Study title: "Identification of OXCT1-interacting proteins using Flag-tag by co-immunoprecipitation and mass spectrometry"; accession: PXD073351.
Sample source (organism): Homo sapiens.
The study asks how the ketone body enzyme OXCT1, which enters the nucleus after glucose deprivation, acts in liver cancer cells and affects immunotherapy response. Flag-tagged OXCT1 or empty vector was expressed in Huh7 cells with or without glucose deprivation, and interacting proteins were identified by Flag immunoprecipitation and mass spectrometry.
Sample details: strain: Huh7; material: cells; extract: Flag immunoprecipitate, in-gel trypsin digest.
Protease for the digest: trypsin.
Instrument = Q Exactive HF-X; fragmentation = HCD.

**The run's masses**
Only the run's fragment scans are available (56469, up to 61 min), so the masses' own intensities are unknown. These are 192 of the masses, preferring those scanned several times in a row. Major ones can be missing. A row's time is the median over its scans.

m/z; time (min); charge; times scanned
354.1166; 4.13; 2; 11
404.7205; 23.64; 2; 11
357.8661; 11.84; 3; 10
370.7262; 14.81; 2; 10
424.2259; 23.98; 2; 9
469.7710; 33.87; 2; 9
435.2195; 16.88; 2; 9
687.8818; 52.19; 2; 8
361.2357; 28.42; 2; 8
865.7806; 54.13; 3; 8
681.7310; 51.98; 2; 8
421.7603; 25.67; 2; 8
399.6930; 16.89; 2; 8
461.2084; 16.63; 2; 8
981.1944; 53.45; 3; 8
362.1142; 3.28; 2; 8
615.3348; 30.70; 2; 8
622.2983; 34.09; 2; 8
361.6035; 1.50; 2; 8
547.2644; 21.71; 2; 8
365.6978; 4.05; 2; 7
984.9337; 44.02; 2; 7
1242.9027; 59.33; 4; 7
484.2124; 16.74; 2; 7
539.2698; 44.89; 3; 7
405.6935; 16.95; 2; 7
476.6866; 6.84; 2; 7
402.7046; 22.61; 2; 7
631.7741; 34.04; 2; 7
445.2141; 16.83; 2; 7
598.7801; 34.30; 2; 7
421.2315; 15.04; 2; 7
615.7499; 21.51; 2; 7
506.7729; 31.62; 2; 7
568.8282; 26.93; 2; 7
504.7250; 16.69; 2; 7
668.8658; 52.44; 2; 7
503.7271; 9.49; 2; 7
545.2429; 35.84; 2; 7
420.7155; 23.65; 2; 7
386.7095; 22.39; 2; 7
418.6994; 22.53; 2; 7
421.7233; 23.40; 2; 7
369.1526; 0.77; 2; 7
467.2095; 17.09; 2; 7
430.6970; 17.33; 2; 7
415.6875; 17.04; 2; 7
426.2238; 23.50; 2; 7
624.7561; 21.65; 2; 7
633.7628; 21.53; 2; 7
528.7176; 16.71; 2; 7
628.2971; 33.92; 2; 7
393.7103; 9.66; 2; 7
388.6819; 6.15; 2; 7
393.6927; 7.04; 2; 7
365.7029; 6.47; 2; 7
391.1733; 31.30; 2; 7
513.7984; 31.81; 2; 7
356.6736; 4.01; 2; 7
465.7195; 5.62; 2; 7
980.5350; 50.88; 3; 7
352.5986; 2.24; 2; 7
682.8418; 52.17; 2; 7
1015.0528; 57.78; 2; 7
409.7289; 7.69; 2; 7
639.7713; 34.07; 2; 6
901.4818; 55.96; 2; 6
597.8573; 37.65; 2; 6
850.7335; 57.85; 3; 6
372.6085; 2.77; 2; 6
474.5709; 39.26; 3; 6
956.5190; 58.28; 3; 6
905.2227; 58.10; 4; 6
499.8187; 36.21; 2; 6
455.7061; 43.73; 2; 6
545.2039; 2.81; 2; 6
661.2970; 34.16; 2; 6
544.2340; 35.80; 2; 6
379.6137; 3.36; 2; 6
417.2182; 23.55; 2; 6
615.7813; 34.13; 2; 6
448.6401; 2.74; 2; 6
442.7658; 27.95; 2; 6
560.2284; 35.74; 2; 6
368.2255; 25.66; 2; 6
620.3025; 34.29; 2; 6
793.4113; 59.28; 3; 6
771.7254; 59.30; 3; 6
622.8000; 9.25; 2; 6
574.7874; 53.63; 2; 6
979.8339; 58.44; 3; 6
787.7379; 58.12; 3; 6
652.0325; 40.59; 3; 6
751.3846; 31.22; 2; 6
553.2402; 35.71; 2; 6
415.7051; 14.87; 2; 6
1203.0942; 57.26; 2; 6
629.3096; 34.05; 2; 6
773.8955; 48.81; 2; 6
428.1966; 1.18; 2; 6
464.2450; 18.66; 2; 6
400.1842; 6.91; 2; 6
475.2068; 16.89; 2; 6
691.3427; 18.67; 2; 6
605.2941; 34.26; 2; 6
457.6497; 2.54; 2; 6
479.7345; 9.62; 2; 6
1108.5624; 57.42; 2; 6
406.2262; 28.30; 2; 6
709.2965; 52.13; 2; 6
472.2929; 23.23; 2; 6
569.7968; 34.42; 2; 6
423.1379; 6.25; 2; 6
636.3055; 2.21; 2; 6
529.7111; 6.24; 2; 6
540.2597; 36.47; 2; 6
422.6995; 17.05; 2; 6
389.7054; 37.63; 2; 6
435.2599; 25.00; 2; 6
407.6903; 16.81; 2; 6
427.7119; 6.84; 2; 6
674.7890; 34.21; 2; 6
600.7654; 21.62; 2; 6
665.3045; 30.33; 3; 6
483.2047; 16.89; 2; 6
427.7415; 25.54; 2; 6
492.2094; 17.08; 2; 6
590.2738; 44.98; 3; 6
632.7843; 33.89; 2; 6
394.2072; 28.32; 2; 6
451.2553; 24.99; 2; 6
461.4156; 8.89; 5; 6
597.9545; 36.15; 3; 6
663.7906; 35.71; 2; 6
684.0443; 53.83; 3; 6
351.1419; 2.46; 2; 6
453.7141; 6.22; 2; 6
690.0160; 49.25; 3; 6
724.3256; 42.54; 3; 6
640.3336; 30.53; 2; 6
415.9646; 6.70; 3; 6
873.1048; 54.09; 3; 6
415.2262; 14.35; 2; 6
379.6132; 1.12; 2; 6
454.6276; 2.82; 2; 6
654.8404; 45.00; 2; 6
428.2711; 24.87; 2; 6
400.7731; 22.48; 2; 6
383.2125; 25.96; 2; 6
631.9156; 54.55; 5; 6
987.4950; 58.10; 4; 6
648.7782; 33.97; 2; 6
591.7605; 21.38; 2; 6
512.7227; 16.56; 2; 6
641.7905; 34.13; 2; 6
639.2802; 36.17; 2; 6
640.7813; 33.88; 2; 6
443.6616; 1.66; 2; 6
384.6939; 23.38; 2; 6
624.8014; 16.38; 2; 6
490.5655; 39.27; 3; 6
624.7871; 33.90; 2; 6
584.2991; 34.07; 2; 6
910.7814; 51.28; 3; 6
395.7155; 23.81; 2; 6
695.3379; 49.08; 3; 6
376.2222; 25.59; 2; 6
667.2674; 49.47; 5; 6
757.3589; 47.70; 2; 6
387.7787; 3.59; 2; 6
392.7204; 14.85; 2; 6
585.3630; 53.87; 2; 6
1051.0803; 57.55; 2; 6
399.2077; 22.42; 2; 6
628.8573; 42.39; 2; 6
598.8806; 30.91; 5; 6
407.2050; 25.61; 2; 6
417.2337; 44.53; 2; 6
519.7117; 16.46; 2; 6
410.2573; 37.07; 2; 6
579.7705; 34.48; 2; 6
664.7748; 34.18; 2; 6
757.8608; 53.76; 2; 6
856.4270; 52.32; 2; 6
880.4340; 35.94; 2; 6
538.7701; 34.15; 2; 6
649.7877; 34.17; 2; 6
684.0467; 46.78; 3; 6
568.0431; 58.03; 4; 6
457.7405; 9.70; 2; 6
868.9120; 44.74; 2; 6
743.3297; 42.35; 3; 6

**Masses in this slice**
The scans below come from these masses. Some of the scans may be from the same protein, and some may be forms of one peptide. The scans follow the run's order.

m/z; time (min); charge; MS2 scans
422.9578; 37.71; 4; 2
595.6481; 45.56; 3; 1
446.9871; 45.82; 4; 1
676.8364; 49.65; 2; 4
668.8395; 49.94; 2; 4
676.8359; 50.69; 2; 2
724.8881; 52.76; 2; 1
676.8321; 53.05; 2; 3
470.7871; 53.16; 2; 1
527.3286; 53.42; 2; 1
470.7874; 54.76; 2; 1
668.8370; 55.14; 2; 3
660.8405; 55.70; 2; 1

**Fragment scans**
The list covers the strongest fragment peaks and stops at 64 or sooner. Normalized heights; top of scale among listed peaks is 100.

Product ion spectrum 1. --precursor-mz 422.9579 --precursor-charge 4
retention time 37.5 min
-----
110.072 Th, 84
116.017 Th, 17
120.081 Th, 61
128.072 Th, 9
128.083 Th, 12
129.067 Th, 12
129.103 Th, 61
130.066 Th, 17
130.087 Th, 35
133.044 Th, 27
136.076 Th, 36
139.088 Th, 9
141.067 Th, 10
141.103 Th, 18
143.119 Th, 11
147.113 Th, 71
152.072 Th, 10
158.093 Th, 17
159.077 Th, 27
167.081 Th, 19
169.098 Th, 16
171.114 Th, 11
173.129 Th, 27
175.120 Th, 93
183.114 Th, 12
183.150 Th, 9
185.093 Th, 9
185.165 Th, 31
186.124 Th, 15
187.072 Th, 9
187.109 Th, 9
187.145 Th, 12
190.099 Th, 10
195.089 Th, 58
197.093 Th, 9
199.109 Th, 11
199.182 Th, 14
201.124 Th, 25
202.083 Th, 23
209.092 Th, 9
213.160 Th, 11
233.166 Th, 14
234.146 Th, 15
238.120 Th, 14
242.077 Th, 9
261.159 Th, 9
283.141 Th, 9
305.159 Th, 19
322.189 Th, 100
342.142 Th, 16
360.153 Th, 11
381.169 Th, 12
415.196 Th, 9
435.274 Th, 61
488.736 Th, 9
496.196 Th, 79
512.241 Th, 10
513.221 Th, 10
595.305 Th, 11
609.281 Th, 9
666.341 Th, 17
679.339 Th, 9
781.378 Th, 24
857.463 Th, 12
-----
Assignment: HGWDINK(cam)DAC(cam)LFR, 0.70
Protein: Interferon regulatory factor 1 (IRF1, P10914), if the peptide is right
Fragment ions: y2 322.189; y1 175.120; Imm-H 110.072; b4 496.196; y3 435.274; Imm-F 120.081; b2 195.089; int. DA-CO 159.077; Imm-C(cam) 133.044; y2-NH3 305.159; y5 666.341; y1-NH3 158.093; int. LF-CO 233.166; b3 381.169; y4 595.305; b8^2+ 512.241; int. LF 261.159; int. NK(cam)D 415.196; int. DA 187.072; b5 609.281

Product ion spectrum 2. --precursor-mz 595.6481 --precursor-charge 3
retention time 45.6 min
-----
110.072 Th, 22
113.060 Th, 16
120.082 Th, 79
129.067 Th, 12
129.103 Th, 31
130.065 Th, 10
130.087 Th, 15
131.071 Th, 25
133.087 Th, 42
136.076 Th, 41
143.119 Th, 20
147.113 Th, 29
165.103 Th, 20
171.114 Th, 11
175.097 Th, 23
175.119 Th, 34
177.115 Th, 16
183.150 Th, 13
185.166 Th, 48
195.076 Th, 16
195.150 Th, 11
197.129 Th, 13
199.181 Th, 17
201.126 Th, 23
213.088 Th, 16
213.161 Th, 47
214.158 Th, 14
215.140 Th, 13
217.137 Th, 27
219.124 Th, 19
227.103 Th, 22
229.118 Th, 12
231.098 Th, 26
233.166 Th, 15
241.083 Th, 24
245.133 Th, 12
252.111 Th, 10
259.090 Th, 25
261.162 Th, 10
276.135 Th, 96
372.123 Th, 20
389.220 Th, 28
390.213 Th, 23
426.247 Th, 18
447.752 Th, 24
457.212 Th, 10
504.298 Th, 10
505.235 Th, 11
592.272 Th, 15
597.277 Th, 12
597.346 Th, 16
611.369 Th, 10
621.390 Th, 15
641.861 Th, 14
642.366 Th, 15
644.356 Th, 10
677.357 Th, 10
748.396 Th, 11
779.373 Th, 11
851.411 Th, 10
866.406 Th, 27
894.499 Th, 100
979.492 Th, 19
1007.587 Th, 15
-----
Assignment: EEMIFQIPWK(cam)HAAK, 0.75
Protein: Interferon regulatory factor 1 (IRF1, P10914), if the peptide is right
Fragment ions: y7 894.499; Imm-F 120.082; y1-H2O 129.103; y1 147.113; int. IFQ 389.220; a2 231.098; b2 259.090; y7^2+ 447.752; b2-H2O 241.083; y2-NH3 201.126; Imm-H 110.072; b3-H2O 372.123; y4 426.247; y1-NH3 130.087; y8 1007.587; y10^2+ iso1 642.366; y10^2+ 641.861; int. PWK(cam)HAA 748.396; y8^2+ 504.298; int. PWK(cam)HA 677.357; y5 611.369

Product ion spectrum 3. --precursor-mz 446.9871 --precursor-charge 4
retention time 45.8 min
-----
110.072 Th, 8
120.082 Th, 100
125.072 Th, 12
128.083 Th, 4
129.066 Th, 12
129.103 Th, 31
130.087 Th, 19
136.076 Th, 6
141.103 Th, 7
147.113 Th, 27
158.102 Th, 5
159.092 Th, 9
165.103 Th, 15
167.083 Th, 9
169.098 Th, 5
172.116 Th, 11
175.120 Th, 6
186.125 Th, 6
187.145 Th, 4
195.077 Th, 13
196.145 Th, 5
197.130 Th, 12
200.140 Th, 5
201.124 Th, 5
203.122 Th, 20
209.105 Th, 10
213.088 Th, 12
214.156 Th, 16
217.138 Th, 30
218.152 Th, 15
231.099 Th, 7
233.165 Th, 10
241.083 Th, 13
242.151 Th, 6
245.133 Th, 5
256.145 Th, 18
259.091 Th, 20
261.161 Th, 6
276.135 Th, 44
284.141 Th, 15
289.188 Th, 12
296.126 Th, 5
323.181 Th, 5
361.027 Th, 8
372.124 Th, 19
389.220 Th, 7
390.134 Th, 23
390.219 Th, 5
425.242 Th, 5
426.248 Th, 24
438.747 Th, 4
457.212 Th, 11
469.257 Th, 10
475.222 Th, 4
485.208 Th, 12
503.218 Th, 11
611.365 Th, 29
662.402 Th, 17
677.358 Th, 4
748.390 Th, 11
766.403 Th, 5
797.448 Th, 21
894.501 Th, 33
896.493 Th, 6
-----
Assignment: EEMIFQIPWK(cam)HAAK, 0.75
Protein: Interferon regulatory factor 1 (IRF1, P10914), if the peptide is right
Fragment ions: Imm-F 120.082; int. FQ 276.135; y7 894.501; y1-H2O 129.103; int. MI-CO 217.138; y5 611.365; y1 147.113; y4 426.248; b3 390.134; y6 797.448; b2 259.091; y1-NH3 130.087; b3-H2O 372.124; int. PW-CO 256.145; int. QI-CO 214.156; y2 218.152; int. PW 284.141; b2-H2O 241.083; y3 289.188; b4-H2O 485.208; int. PWK(cam)HAA 748.390; b4 503.218; int. IF-CO 233.165; int. HA 209.105; int. PWK(cam) 469.257; Imm-W 159.092; Imm-H 110.072; int. IFQ 389.220; a2 231.099; int. IF 261.161; int. QI 242.151; int. MI 245.133; y2-NH3 201.124; y2-H2O 200.140; a4 475.222; int. PWK(cam)HA 677.358

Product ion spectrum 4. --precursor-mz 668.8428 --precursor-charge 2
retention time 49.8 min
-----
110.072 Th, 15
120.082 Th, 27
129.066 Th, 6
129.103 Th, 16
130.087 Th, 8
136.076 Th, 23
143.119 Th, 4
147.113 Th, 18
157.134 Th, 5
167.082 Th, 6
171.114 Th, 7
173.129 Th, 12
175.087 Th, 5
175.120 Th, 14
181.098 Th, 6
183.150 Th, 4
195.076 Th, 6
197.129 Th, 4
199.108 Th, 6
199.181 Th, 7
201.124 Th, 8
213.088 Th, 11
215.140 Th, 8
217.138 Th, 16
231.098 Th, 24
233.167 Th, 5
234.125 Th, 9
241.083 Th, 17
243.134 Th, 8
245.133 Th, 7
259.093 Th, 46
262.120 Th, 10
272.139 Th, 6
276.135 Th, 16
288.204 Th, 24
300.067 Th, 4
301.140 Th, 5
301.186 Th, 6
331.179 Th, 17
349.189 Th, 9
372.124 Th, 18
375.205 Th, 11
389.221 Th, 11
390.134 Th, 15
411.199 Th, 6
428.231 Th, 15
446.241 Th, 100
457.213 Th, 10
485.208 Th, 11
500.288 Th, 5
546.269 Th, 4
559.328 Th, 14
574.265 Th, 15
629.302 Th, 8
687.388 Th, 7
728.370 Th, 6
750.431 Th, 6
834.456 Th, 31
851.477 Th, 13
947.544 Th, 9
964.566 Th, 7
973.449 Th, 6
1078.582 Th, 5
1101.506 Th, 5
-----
Assignment: EEMIFQIPW(ox)K, 0.40
Protein: Interferon regulatory factor 1 (IRF1, P10914), if the peptide is right
Fragment ions: y3 446.241; b2 259.093; y6 834.456; Imm-F 120.082; a2 231.098; b3-H2O 372.124; y1 147.113; b2-H2O 241.083; y2-H2O 331.179; int. MI-CO 217.138; int. FQ 276.135; y1-H2O 129.103; y3-H2O 428.231; b3 390.134; y4 559.328; int. IFQ 389.221; b4-H2O 485.208; y7 947.544; y2 349.189; y1-NH3 130.087; y5 687.388; int. MI 245.133; y8 1078.582

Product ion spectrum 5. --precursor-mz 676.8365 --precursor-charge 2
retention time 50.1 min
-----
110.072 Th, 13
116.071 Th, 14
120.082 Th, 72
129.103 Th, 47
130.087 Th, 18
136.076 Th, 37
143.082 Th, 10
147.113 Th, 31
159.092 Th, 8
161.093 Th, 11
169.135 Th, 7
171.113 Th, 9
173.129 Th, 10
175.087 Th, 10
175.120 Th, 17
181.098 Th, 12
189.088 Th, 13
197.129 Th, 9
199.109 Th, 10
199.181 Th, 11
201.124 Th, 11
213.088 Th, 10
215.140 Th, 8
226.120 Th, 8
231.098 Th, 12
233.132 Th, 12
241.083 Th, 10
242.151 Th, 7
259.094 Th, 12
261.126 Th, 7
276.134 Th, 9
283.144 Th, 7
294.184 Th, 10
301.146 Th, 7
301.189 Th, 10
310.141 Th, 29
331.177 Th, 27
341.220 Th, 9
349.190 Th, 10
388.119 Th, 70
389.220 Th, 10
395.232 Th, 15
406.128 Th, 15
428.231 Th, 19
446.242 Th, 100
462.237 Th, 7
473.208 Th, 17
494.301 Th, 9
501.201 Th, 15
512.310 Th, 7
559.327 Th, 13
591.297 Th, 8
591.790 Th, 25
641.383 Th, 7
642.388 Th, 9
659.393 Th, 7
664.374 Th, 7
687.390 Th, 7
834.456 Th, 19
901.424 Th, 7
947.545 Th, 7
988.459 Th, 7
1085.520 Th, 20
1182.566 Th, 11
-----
Assignment: EEM(ox)IFQIPW(ox)K, 0.75
Protein: Interferon regulatory factor 1 (IRF1, P10914), if the peptide is right
Fragment ions: y3 446.242; Imm-F 120.082; b3-H2O 388.119; y1-H2O 129.103; y1 147.113; y2-H2O 331.177; y3-H2O 428.231; y6 834.456; y1-NH3 130.087; b4-H2O 501.201; b3 406.128; y4 559.327; b2 259.094; a2 231.098; int. M(ox)I-CO 233.132; int. IFQ 389.220; b2-H2O 241.083; y2 349.190; int. FQ 276.134; Imm-W 159.092; y5 687.390; int. QI 242.151; int. M(ox)I 261.126; y7 947.545

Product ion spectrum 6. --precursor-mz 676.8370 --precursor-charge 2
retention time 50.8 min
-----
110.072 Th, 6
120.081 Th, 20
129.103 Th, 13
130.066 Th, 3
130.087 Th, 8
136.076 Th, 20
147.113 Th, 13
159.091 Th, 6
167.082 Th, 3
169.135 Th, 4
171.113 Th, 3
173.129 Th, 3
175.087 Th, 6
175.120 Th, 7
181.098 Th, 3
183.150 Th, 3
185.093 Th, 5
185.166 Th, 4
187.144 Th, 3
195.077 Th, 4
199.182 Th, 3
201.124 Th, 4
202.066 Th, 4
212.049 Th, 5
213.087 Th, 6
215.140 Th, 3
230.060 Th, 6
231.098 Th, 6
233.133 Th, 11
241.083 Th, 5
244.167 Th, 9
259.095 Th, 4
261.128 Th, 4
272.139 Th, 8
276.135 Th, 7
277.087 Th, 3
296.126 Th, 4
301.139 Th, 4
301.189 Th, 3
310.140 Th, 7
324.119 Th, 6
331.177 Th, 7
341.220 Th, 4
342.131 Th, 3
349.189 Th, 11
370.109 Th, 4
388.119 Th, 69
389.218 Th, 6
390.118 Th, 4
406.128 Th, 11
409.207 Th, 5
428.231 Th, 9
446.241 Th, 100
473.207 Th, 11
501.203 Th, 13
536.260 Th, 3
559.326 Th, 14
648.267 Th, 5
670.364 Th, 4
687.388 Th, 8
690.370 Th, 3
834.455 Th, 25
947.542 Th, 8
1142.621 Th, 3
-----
Assignment: EEM(ox)IFQIPW(ox)K, 0.75
Protein: Interferon regulatory factor 1 (IRF1, P10914), if the peptide is right
Fragment ions: y3 446.241; b3-H2O 388.119; y6 834.455; Imm-F 120.081; y4 559.326; y1-H2O 129.103; y1 147.113; b4-H2O 501.203; y2 349.189; int. M(ox)I-CO 233.133; b3 406.128; y3-H2O 428.231; y7 947.542; y1-NH3 130.087; y5 687.388; y2-H2O 331.177; int. FQ 276.135; a2 231.098; Imm-W 159.091; int. IFQ 389.218; b2-H2O 241.083; b5-H2O 648.267; b2 259.095; y5-NH3 670.364; int. M(ox)I 261.128; int. EM(ox) 277.087; int. M(ox)IFQ 536.260; b3-CH4SO 342.131

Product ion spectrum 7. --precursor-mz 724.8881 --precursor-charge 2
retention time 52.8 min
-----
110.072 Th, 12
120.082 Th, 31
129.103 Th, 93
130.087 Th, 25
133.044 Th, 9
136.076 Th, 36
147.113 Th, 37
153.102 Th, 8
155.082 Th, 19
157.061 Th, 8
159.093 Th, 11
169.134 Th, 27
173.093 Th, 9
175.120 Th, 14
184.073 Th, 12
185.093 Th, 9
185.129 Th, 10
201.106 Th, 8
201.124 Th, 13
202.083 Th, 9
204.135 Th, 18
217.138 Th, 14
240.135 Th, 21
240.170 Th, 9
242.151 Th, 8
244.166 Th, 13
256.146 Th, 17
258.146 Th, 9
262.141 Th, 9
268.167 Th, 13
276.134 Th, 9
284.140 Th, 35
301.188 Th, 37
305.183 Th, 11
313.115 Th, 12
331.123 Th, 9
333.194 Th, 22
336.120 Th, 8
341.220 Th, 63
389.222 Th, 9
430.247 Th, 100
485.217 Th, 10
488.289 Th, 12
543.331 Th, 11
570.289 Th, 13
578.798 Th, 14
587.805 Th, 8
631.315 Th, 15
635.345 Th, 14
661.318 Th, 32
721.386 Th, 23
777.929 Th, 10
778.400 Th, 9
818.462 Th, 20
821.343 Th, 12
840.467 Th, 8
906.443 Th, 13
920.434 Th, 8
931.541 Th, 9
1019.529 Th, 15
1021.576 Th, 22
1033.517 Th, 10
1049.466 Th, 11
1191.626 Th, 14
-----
Assignment: KEEMIFQIPWK, 0.99
Protein: Interferon regulatory factor 1 (IRF1, P10914)
Fragment ions: y3 430.247; y1-H2O 129.103; y1 147.113; Imm-F 120.082; y1-NH3 130.087; y2 333.194; b2-H2O 240.135; y6 818.462; b5 631.315; b8 1019.529; y9 1191.626; b7 906.443; y4 543.331; Imm-W 159.093; y7 931.541; b2 258.146; int. IFQ 389.222; y9-NH3^2+ 587.805

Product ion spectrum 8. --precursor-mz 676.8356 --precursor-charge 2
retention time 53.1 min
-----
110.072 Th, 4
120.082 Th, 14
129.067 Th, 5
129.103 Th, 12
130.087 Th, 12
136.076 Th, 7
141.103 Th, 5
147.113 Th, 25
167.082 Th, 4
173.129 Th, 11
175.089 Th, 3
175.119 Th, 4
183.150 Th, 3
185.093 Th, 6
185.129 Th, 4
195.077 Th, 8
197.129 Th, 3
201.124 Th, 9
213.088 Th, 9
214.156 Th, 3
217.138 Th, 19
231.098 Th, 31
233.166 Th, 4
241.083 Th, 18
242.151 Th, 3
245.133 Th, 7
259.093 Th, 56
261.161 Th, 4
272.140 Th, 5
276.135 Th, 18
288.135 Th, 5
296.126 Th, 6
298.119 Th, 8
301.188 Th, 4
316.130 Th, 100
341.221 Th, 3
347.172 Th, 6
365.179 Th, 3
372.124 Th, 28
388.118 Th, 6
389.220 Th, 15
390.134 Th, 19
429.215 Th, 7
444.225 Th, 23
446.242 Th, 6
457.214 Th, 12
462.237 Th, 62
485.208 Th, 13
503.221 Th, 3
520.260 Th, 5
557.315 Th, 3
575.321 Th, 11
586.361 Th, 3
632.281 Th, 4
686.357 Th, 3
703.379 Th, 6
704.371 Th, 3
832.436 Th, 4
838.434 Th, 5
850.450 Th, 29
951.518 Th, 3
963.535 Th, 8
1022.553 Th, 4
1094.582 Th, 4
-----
Assignment: EEMIFQIPW(diox)K, 0.90
Protein: Interferon regulatory factor 1 (IRF1, P10914)
Fragment ions: int. PW(diox) 316.130; y3 462.237; b2 259.093; a2 231.098; y6 850.450; b3-H2O 372.124; y1 147.113; y3-H2O 444.225; int. MI-CO 217.138; b3 390.134; b2-H2O 241.083; int. FQ 276.135; int. IFQ 389.220; Imm-F 120.082; b4-H2O 485.208; y1-NH3 130.087; y1-H2O 129.103; y4 575.321; y7 963.535; int. MI 245.133; int. IPW(diox) 429.215; y2-H2O 347.172; y5 703.379; int. PW(diox)-CO 288.135; int. MIFQ 520.260; int. IF-CO 233.166; b5-H2O 632.281; y8 1094.582; int. IF 261.161; y4-H2O 557.315; y5-NH3 686.357; int. QI 242.151; y2 365.179; b4 503.221; int. QI-CO 214.156

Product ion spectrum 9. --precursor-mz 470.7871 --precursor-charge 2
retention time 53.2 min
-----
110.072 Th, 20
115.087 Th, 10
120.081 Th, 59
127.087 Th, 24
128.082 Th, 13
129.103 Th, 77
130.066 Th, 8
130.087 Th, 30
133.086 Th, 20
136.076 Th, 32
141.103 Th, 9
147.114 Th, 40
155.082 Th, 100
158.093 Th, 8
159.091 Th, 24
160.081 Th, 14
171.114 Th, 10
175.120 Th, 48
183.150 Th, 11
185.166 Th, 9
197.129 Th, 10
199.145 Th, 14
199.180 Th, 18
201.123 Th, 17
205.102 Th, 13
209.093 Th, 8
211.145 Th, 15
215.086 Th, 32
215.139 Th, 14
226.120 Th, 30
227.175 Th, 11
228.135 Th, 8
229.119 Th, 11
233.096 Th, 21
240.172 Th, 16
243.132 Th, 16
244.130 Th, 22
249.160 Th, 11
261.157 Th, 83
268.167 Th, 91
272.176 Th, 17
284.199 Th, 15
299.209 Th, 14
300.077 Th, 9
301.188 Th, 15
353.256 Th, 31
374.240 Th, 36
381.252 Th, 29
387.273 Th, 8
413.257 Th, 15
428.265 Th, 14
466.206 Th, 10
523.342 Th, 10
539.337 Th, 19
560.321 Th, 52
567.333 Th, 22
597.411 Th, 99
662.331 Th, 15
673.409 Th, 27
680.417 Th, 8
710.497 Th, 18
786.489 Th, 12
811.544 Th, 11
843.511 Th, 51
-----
Assignment: PGLIWINK, 0.99
Protein: Interferon regulatory factor 1 (IRF1, P10914)
Fragment ions: b2 155.082; b3 268.167; y2 261.157; y1-H2O 129.103; y4 560.321; y7 843.511; y1 147.114; y3 374.240; a4 353.256; y1-NH3 130.087; b4 381.252; y5 673.409; a2 127.087; Imm-W 159.091; y2-NH3 244.130; b5 567.333; a5 539.337; int. LI-CO 199.180; a3 240.172; int. LIW 413.257; int. GLI 284.199; y6 786.489; int. LI 227.175; int. GL 171.114; int. IN 228.135; b6 680.417

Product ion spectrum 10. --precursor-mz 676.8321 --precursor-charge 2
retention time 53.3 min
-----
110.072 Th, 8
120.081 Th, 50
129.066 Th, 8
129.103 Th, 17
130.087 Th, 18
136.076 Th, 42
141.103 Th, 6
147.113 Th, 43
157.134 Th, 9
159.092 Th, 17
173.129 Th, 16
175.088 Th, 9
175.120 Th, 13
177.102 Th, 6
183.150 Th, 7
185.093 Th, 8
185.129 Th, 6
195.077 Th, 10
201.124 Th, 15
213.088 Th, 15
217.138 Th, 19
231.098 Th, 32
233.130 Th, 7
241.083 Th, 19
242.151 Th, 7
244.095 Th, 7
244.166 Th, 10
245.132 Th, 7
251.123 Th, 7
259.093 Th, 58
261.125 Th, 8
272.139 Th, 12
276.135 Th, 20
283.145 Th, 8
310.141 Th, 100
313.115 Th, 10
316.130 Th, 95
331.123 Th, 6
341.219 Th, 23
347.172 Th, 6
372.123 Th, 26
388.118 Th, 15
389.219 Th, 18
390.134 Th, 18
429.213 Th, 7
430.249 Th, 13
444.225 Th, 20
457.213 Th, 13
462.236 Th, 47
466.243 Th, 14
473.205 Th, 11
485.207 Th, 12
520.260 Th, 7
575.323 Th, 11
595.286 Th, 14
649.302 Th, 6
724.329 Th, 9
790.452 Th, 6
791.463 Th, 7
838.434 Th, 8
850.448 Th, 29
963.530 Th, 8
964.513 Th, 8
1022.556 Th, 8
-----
The same precursor as scan 8 and at about the same time. Recurring here: that scan's b2, b3, y1, y3, y4, y6 and y7.
Assignment: EEMIFQIPW(diox)K, 0.90
Protein: Interferon regulatory factor 1 (IRF1, P10914)
Fragment ions: b2 259.093; Imm-F 120.081; y3 462.236; y1 147.113; a2 231.098; y6 850.448; b3-H2O 372.123; y3-H2O 444.225; b2-H2O 241.083; b3 390.134; y1-NH3 130.087; int. IFQ 389.219; y1-H2O 129.103; Imm-W 159.092; b4-H2O 485.207; y4 575.323; y7 963.530; int. IPW(diox) 429.213; int. MIFQ 520.260; y2-H2O 347.172

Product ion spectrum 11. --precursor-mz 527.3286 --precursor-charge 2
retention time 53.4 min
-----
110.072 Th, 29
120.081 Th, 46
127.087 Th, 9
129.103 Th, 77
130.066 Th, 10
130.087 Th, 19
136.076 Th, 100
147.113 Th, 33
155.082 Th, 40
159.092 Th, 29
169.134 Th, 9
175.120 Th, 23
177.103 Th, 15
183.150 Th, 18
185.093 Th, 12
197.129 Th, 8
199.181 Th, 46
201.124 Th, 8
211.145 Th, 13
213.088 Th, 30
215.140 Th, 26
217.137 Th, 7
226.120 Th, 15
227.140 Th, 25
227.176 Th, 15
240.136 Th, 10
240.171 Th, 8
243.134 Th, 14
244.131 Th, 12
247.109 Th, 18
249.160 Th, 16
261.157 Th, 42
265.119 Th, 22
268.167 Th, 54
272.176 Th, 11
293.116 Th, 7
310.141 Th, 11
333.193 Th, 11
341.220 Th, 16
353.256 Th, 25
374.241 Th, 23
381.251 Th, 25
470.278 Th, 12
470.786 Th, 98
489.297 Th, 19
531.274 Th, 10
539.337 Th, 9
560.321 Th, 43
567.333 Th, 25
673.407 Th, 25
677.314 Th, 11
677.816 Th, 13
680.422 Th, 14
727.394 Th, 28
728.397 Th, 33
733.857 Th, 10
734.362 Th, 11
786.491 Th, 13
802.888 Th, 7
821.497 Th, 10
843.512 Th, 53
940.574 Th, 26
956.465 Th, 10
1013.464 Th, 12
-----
Relative to scan 9, this peptide measures about 113.08 Da heavier. The peaks in common include scan 9's y1, y2, y3, y4, y5, y6 and y7. Shifted by that mass: that scan's b2 to 268.167 (b3 here), b3 to 381.251 (b4 here), b5 to 680.422 (b6 here).
Assignment: IPGLIWINK, 0.99
Protein: Interferon regulatory factor 1 (IRF1, P10914)
Fragment ions: y8^2+ 470.786; y1-H2O 129.103; b3 268.167; y7 843.512; y4 560.321; y2 261.157; y1 147.113; Imm-W 159.092; a4 353.256; y5 673.407; int. PGLIW 567.333; b4 381.251; y3 374.241; y1-NH3 130.087; a2 183.150; b6 680.422; y6 786.491; b2 211.145; y2-NH3 244.131; int. GLIW 470.278; a3 240.171

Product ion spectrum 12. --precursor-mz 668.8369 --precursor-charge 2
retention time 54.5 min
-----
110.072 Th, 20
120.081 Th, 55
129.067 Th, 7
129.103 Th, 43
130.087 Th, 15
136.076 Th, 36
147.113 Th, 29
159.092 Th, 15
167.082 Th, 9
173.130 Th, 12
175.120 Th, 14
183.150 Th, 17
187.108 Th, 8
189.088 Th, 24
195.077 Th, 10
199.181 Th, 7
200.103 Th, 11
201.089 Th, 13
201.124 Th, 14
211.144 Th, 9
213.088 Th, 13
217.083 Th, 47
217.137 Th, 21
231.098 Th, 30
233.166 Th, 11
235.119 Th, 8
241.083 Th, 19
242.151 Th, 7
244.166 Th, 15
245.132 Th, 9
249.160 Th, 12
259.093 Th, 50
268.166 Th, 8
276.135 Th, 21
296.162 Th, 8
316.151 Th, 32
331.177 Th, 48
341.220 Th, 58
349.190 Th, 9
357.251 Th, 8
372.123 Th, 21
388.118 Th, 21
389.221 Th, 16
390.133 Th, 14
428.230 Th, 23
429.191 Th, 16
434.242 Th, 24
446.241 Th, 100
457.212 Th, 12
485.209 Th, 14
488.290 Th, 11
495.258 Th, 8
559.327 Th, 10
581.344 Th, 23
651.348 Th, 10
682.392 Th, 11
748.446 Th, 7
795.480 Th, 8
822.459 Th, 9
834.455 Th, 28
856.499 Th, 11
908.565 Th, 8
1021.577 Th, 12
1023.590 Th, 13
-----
Against scan 10, the neutral mass is about 15.99 Da lighter. Recurring here: scan 10's b2, b3 and y1. Shifted by that mass: scan 10's y3 to 446.241, y4 to 559.327, y6 to 834.455.
Assignment: EEMIFQIPW(ox)K, 0.75
Protein: Interferon regulatory factor 1 (IRF1, P10914), if the peptide is right
Fragment ions: y3 446.241; Imm-F 120.081; b2 259.093; y2-H2O 331.177; y1-H2O 129.103; a2 231.098; y1 147.113; y6 834.455; y3-H2O 428.230; b3-H2O 372.123; b2-H2O 241.083; int. IFQ 389.221; y1-NH3 130.087; Imm-W 159.092; b4-H2O 485.209; b3 390.133; y4 559.327; y2 349.190

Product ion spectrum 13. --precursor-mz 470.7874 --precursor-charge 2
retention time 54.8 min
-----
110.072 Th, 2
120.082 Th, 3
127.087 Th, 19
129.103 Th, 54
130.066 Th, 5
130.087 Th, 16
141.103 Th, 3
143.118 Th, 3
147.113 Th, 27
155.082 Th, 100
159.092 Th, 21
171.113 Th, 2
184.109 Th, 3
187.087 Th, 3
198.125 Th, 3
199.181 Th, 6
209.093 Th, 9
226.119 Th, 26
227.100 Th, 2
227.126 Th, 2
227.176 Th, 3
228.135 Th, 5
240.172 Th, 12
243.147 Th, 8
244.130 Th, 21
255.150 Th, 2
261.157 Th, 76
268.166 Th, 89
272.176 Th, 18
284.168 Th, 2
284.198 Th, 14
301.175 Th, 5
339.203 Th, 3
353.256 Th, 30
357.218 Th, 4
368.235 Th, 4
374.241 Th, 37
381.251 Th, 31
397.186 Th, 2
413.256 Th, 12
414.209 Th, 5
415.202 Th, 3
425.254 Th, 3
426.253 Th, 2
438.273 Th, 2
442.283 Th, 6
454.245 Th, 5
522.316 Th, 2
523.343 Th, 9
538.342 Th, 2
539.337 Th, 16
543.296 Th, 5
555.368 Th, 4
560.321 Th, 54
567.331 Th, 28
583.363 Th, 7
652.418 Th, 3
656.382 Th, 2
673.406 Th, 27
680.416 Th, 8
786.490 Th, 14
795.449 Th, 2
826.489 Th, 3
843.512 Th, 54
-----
Same precursor as scan 9, but 2 min later. The peaks in common include that scan's b6, y1, y2, y3, y4, y5, y6 and y7.
Assignment: PGLIWINK, 0.99
Protein: Interferon regulatory factor 1 (IRF1, P10914)
Fragment ions: b2 155.082; b3 268.166; y2 261.157; y4 560.321; y1-H2O 129.103; y7 843.512; y3 374.241; b4 381.251; a4 353.256; b5 567.331; y5 673.406; y1 147.113; y2-NH3 244.130; Imm-W 159.092; a2 127.087; y1-NH3 130.087; a5 539.337; int. GLI 284.198; y6 786.490; a3 240.172; int. LIW 413.256; y2-H2O 243.147; b6 680.416; int. LI-CO 199.181; y4-NH3 543.296; int. IN 228.135; y3-NH3 357.218; y7-NH3 826.489; a6 652.418; int. LI 227.176; int. GL-CO 143.118; int. GL 171.113; y5-NH3 656.382

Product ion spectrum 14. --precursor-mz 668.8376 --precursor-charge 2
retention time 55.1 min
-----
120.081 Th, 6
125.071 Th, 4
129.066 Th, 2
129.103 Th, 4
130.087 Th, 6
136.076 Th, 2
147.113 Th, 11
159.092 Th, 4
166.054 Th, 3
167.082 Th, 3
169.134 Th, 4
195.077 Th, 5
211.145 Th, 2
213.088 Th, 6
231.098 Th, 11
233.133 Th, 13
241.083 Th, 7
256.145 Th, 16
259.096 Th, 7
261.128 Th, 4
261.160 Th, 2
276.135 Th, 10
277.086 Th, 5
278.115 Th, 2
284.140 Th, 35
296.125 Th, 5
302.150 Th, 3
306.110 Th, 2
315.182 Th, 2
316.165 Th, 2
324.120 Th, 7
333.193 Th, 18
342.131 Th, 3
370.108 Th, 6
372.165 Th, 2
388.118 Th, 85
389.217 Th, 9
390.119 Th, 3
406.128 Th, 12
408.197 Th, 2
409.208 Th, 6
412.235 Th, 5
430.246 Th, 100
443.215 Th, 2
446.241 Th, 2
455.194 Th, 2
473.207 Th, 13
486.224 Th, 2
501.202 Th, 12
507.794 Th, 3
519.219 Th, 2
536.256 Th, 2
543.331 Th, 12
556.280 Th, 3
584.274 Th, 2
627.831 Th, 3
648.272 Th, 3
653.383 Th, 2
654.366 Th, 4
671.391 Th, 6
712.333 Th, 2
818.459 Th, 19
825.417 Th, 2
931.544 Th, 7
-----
Relative to scan 7, the neutral mass is about 112.10 Da lighter. Recurring here: scan 7's y1, y2, y3, y4, y6 and y7. Shifted by that mass: that scan's b5 to 519.219 (b4 here).
Assignment: EEM(ox)IFQIPWK, 0.99
Protein: Interferon regulatory factor 1 (IRF1, P10914)
Fragment ions: y3 430.246; b3-H2O 388.118; int. PW 284.140; y6 818.459; y2 333.193; int. PW-CO 256.145; int. M(ox)I-CO 233.133; y4 543.331; b3 406.128; b4-H2O 501.202; y1 147.113; a2 231.098; int. FQ 276.135; int. IFQ 389.217; b2-H2O 241.083; b2 259.096; y7 931.544; y5 671.391; y1-NH3 130.087; Imm-F 120.081; int. EM(ox) 277.086; y3-H2O 412.235; y5-NH3 654.366; y1-H2O 129.103; int. M(ox)I 261.128; Imm-W 159.092; b5-H2O 648.272; b3-CH4SO 342.131; int. M(ox)IF 408.197; int. M(ox)IFQ 536.256; y2-NH3 316.165; int. IF 261.160; b4 519.219; int. IP 211.145; y2-H2O 315.182

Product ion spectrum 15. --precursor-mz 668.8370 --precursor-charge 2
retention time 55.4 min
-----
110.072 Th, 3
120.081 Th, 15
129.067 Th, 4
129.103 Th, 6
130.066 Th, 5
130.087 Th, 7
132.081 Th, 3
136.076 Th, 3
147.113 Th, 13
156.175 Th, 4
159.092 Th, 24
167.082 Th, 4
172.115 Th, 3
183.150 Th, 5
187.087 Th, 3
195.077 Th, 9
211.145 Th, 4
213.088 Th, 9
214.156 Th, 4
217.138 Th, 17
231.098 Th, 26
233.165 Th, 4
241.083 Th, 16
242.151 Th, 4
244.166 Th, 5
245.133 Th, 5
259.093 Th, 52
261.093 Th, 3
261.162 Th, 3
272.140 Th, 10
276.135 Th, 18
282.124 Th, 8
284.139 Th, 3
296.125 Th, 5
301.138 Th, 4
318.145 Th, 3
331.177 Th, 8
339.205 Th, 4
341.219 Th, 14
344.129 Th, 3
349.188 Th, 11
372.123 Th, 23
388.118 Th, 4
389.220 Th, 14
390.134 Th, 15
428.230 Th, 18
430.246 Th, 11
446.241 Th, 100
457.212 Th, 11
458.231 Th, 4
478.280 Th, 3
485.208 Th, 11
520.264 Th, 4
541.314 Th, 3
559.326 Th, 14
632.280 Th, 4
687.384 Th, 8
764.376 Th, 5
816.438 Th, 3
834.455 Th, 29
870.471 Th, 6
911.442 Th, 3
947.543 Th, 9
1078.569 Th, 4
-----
Compared with scan 10, the neutral mass is about 15.99 Da lighter. Shared peaks include scan 10's b2, b3 and y1. Shifted by that mass: scan 10's y3 to 446.241, y4 to 559.326, y6 to 834.455, y7 to 947.543.
Assignment: EEMIFQIPW(ox)K, 0.85
Protein: Interferon regulatory factor 1 (IRF1, P10914)
Fragment ions: y3 446.241; b2 259.093; y6 834.455; a2 231.098; Imm-W 159.092; b3-H2O 372.123; y3-H2O 428.230; int. FQ 276.135; int. MI-CO 217.138; b2-H2O 241.083; Imm-F 120.081; b3 390.134; int. IFQ 389.220; y4 559.326; y1 147.113; b4-H2O 485.208; y2 349.188; y7 947.543; y2-H2O 331.177; y5 687.384; y1-NH3 130.087; y1-H2O 129.103; int. IP-CO 183.150; int. MI 245.133; int. QI 242.151; int. IP 211.145; y8 1078.569; int. MIFQ 520.264; int. QI-CO 214.156; int. IF-CO 233.165; int. QIP 339.205; b5-H2O 632.280; int. IF 261.162; int. EM 261.093; y4-H2O 541.314

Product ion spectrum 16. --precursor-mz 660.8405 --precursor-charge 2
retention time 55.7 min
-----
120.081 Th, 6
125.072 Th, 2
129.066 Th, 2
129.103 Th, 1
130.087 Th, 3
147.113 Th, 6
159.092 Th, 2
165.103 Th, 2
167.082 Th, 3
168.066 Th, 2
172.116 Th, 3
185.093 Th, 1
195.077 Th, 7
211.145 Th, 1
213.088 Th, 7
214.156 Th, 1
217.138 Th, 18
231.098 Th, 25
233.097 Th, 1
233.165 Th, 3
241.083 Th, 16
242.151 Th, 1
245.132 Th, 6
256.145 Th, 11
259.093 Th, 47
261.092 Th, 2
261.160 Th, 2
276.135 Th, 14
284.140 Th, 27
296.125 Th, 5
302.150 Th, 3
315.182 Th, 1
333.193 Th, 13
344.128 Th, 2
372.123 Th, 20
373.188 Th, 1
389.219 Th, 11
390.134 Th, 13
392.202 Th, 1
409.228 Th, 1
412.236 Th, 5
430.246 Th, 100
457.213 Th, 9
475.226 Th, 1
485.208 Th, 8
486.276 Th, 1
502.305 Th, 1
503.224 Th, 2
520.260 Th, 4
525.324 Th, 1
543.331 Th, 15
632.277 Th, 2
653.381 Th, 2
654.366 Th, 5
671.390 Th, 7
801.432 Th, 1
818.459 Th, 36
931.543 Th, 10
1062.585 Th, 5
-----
Compared with scan 15, the neutral mass is about 15.99 Da lighter. Recurring here: that scan's b2, b3 and y1. Shifted by that mass: scan 15's y2 to 333.193, y3 to 430.246, y4 to 543.331, y5 to 671.390, y6 to 818.459.
Assignment: EEMIFQIPWK, 0.99
Protein: Interferon regulatory factor 1 (IRF1, P10914)
Fragment ions: y3 430.246; b2 259.093; y6 818.459; int. PW 284.140; a2 231.098; b3-H2O 372.123; int. MI-CO 217.138; b2-H2O 241.083; y4 543.331; int. FQ 276.135; y2 333.193; b3 390.134; int. IFQ 389.219; int. PW-CO 256.145; y7 931.543; b4-H2O 485.208; y5 671.390; y1 147.113; Imm-F 120.081; int. MI 245.132; y8 1062.585; y3-H2O 412.236; y5-NH3 654.366; int. MIFQ 520.260; int. IF-CO 233.165; y1-NH3 130.087; int. IF 261.160; b5-H2O 632.277; int. EM 261.092; Imm-W 159.092; b4 503.224; a4 475.226; int. MIF 392.202; y1-H2O 129.103; int. IP 211.145; int. QI-CO 214.156; int. EM-CO 233.097; y2-H2O 315.182; int. QI 242.151; y4-H2O 525.324; int. FQIP 486.276; int. IFQI 502.305; y6-NH3 801.432

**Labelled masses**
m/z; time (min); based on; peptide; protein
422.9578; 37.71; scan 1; HGWDINK(cam)DAC(cam)LFR (uncertain); IRF1, if the peptide is right
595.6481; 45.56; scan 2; EEMIFQIPWK(cam)HAAK (uncertain); IRF1, if the peptide is right
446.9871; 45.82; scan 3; EEMIFQIPWK(cam)HAAK (uncertain); IRF1, if the peptide is right
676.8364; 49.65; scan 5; EEM(ox)IFQIPW(ox)K (uncertain); IRF1, if the peptide is right
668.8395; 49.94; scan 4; EEMIFQIPW(ox)K (only a guess); IRF1, if the peptide is right
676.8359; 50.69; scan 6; EEM(ox)IFQIPW(ox)K (uncertain); IRF1, if the peptide is right
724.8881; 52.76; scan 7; KEEMIFQIPWK; IRF1
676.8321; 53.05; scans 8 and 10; EEMIFQIPW(diox)K; IRF1
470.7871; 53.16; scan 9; PGLIWINK; IRF1
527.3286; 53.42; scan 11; IPGLIWINK; IRF1
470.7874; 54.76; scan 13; PGLIWINK; IRF1
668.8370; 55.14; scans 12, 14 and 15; EEM(ox)IFQIPWK; IRF1
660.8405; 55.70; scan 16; EEMIFQIPWK; IRF1

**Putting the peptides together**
- Scans 7, 8, 9, 10, 11, 13, 14, 15 and 16: 4 peptides of Interferon regulatory factor 1 (IRF1, P10914). These scans cover residues 21-39 of its 325 residues. Scans 1, 2, 3, 4, 5, 6 and 12 may belong here too.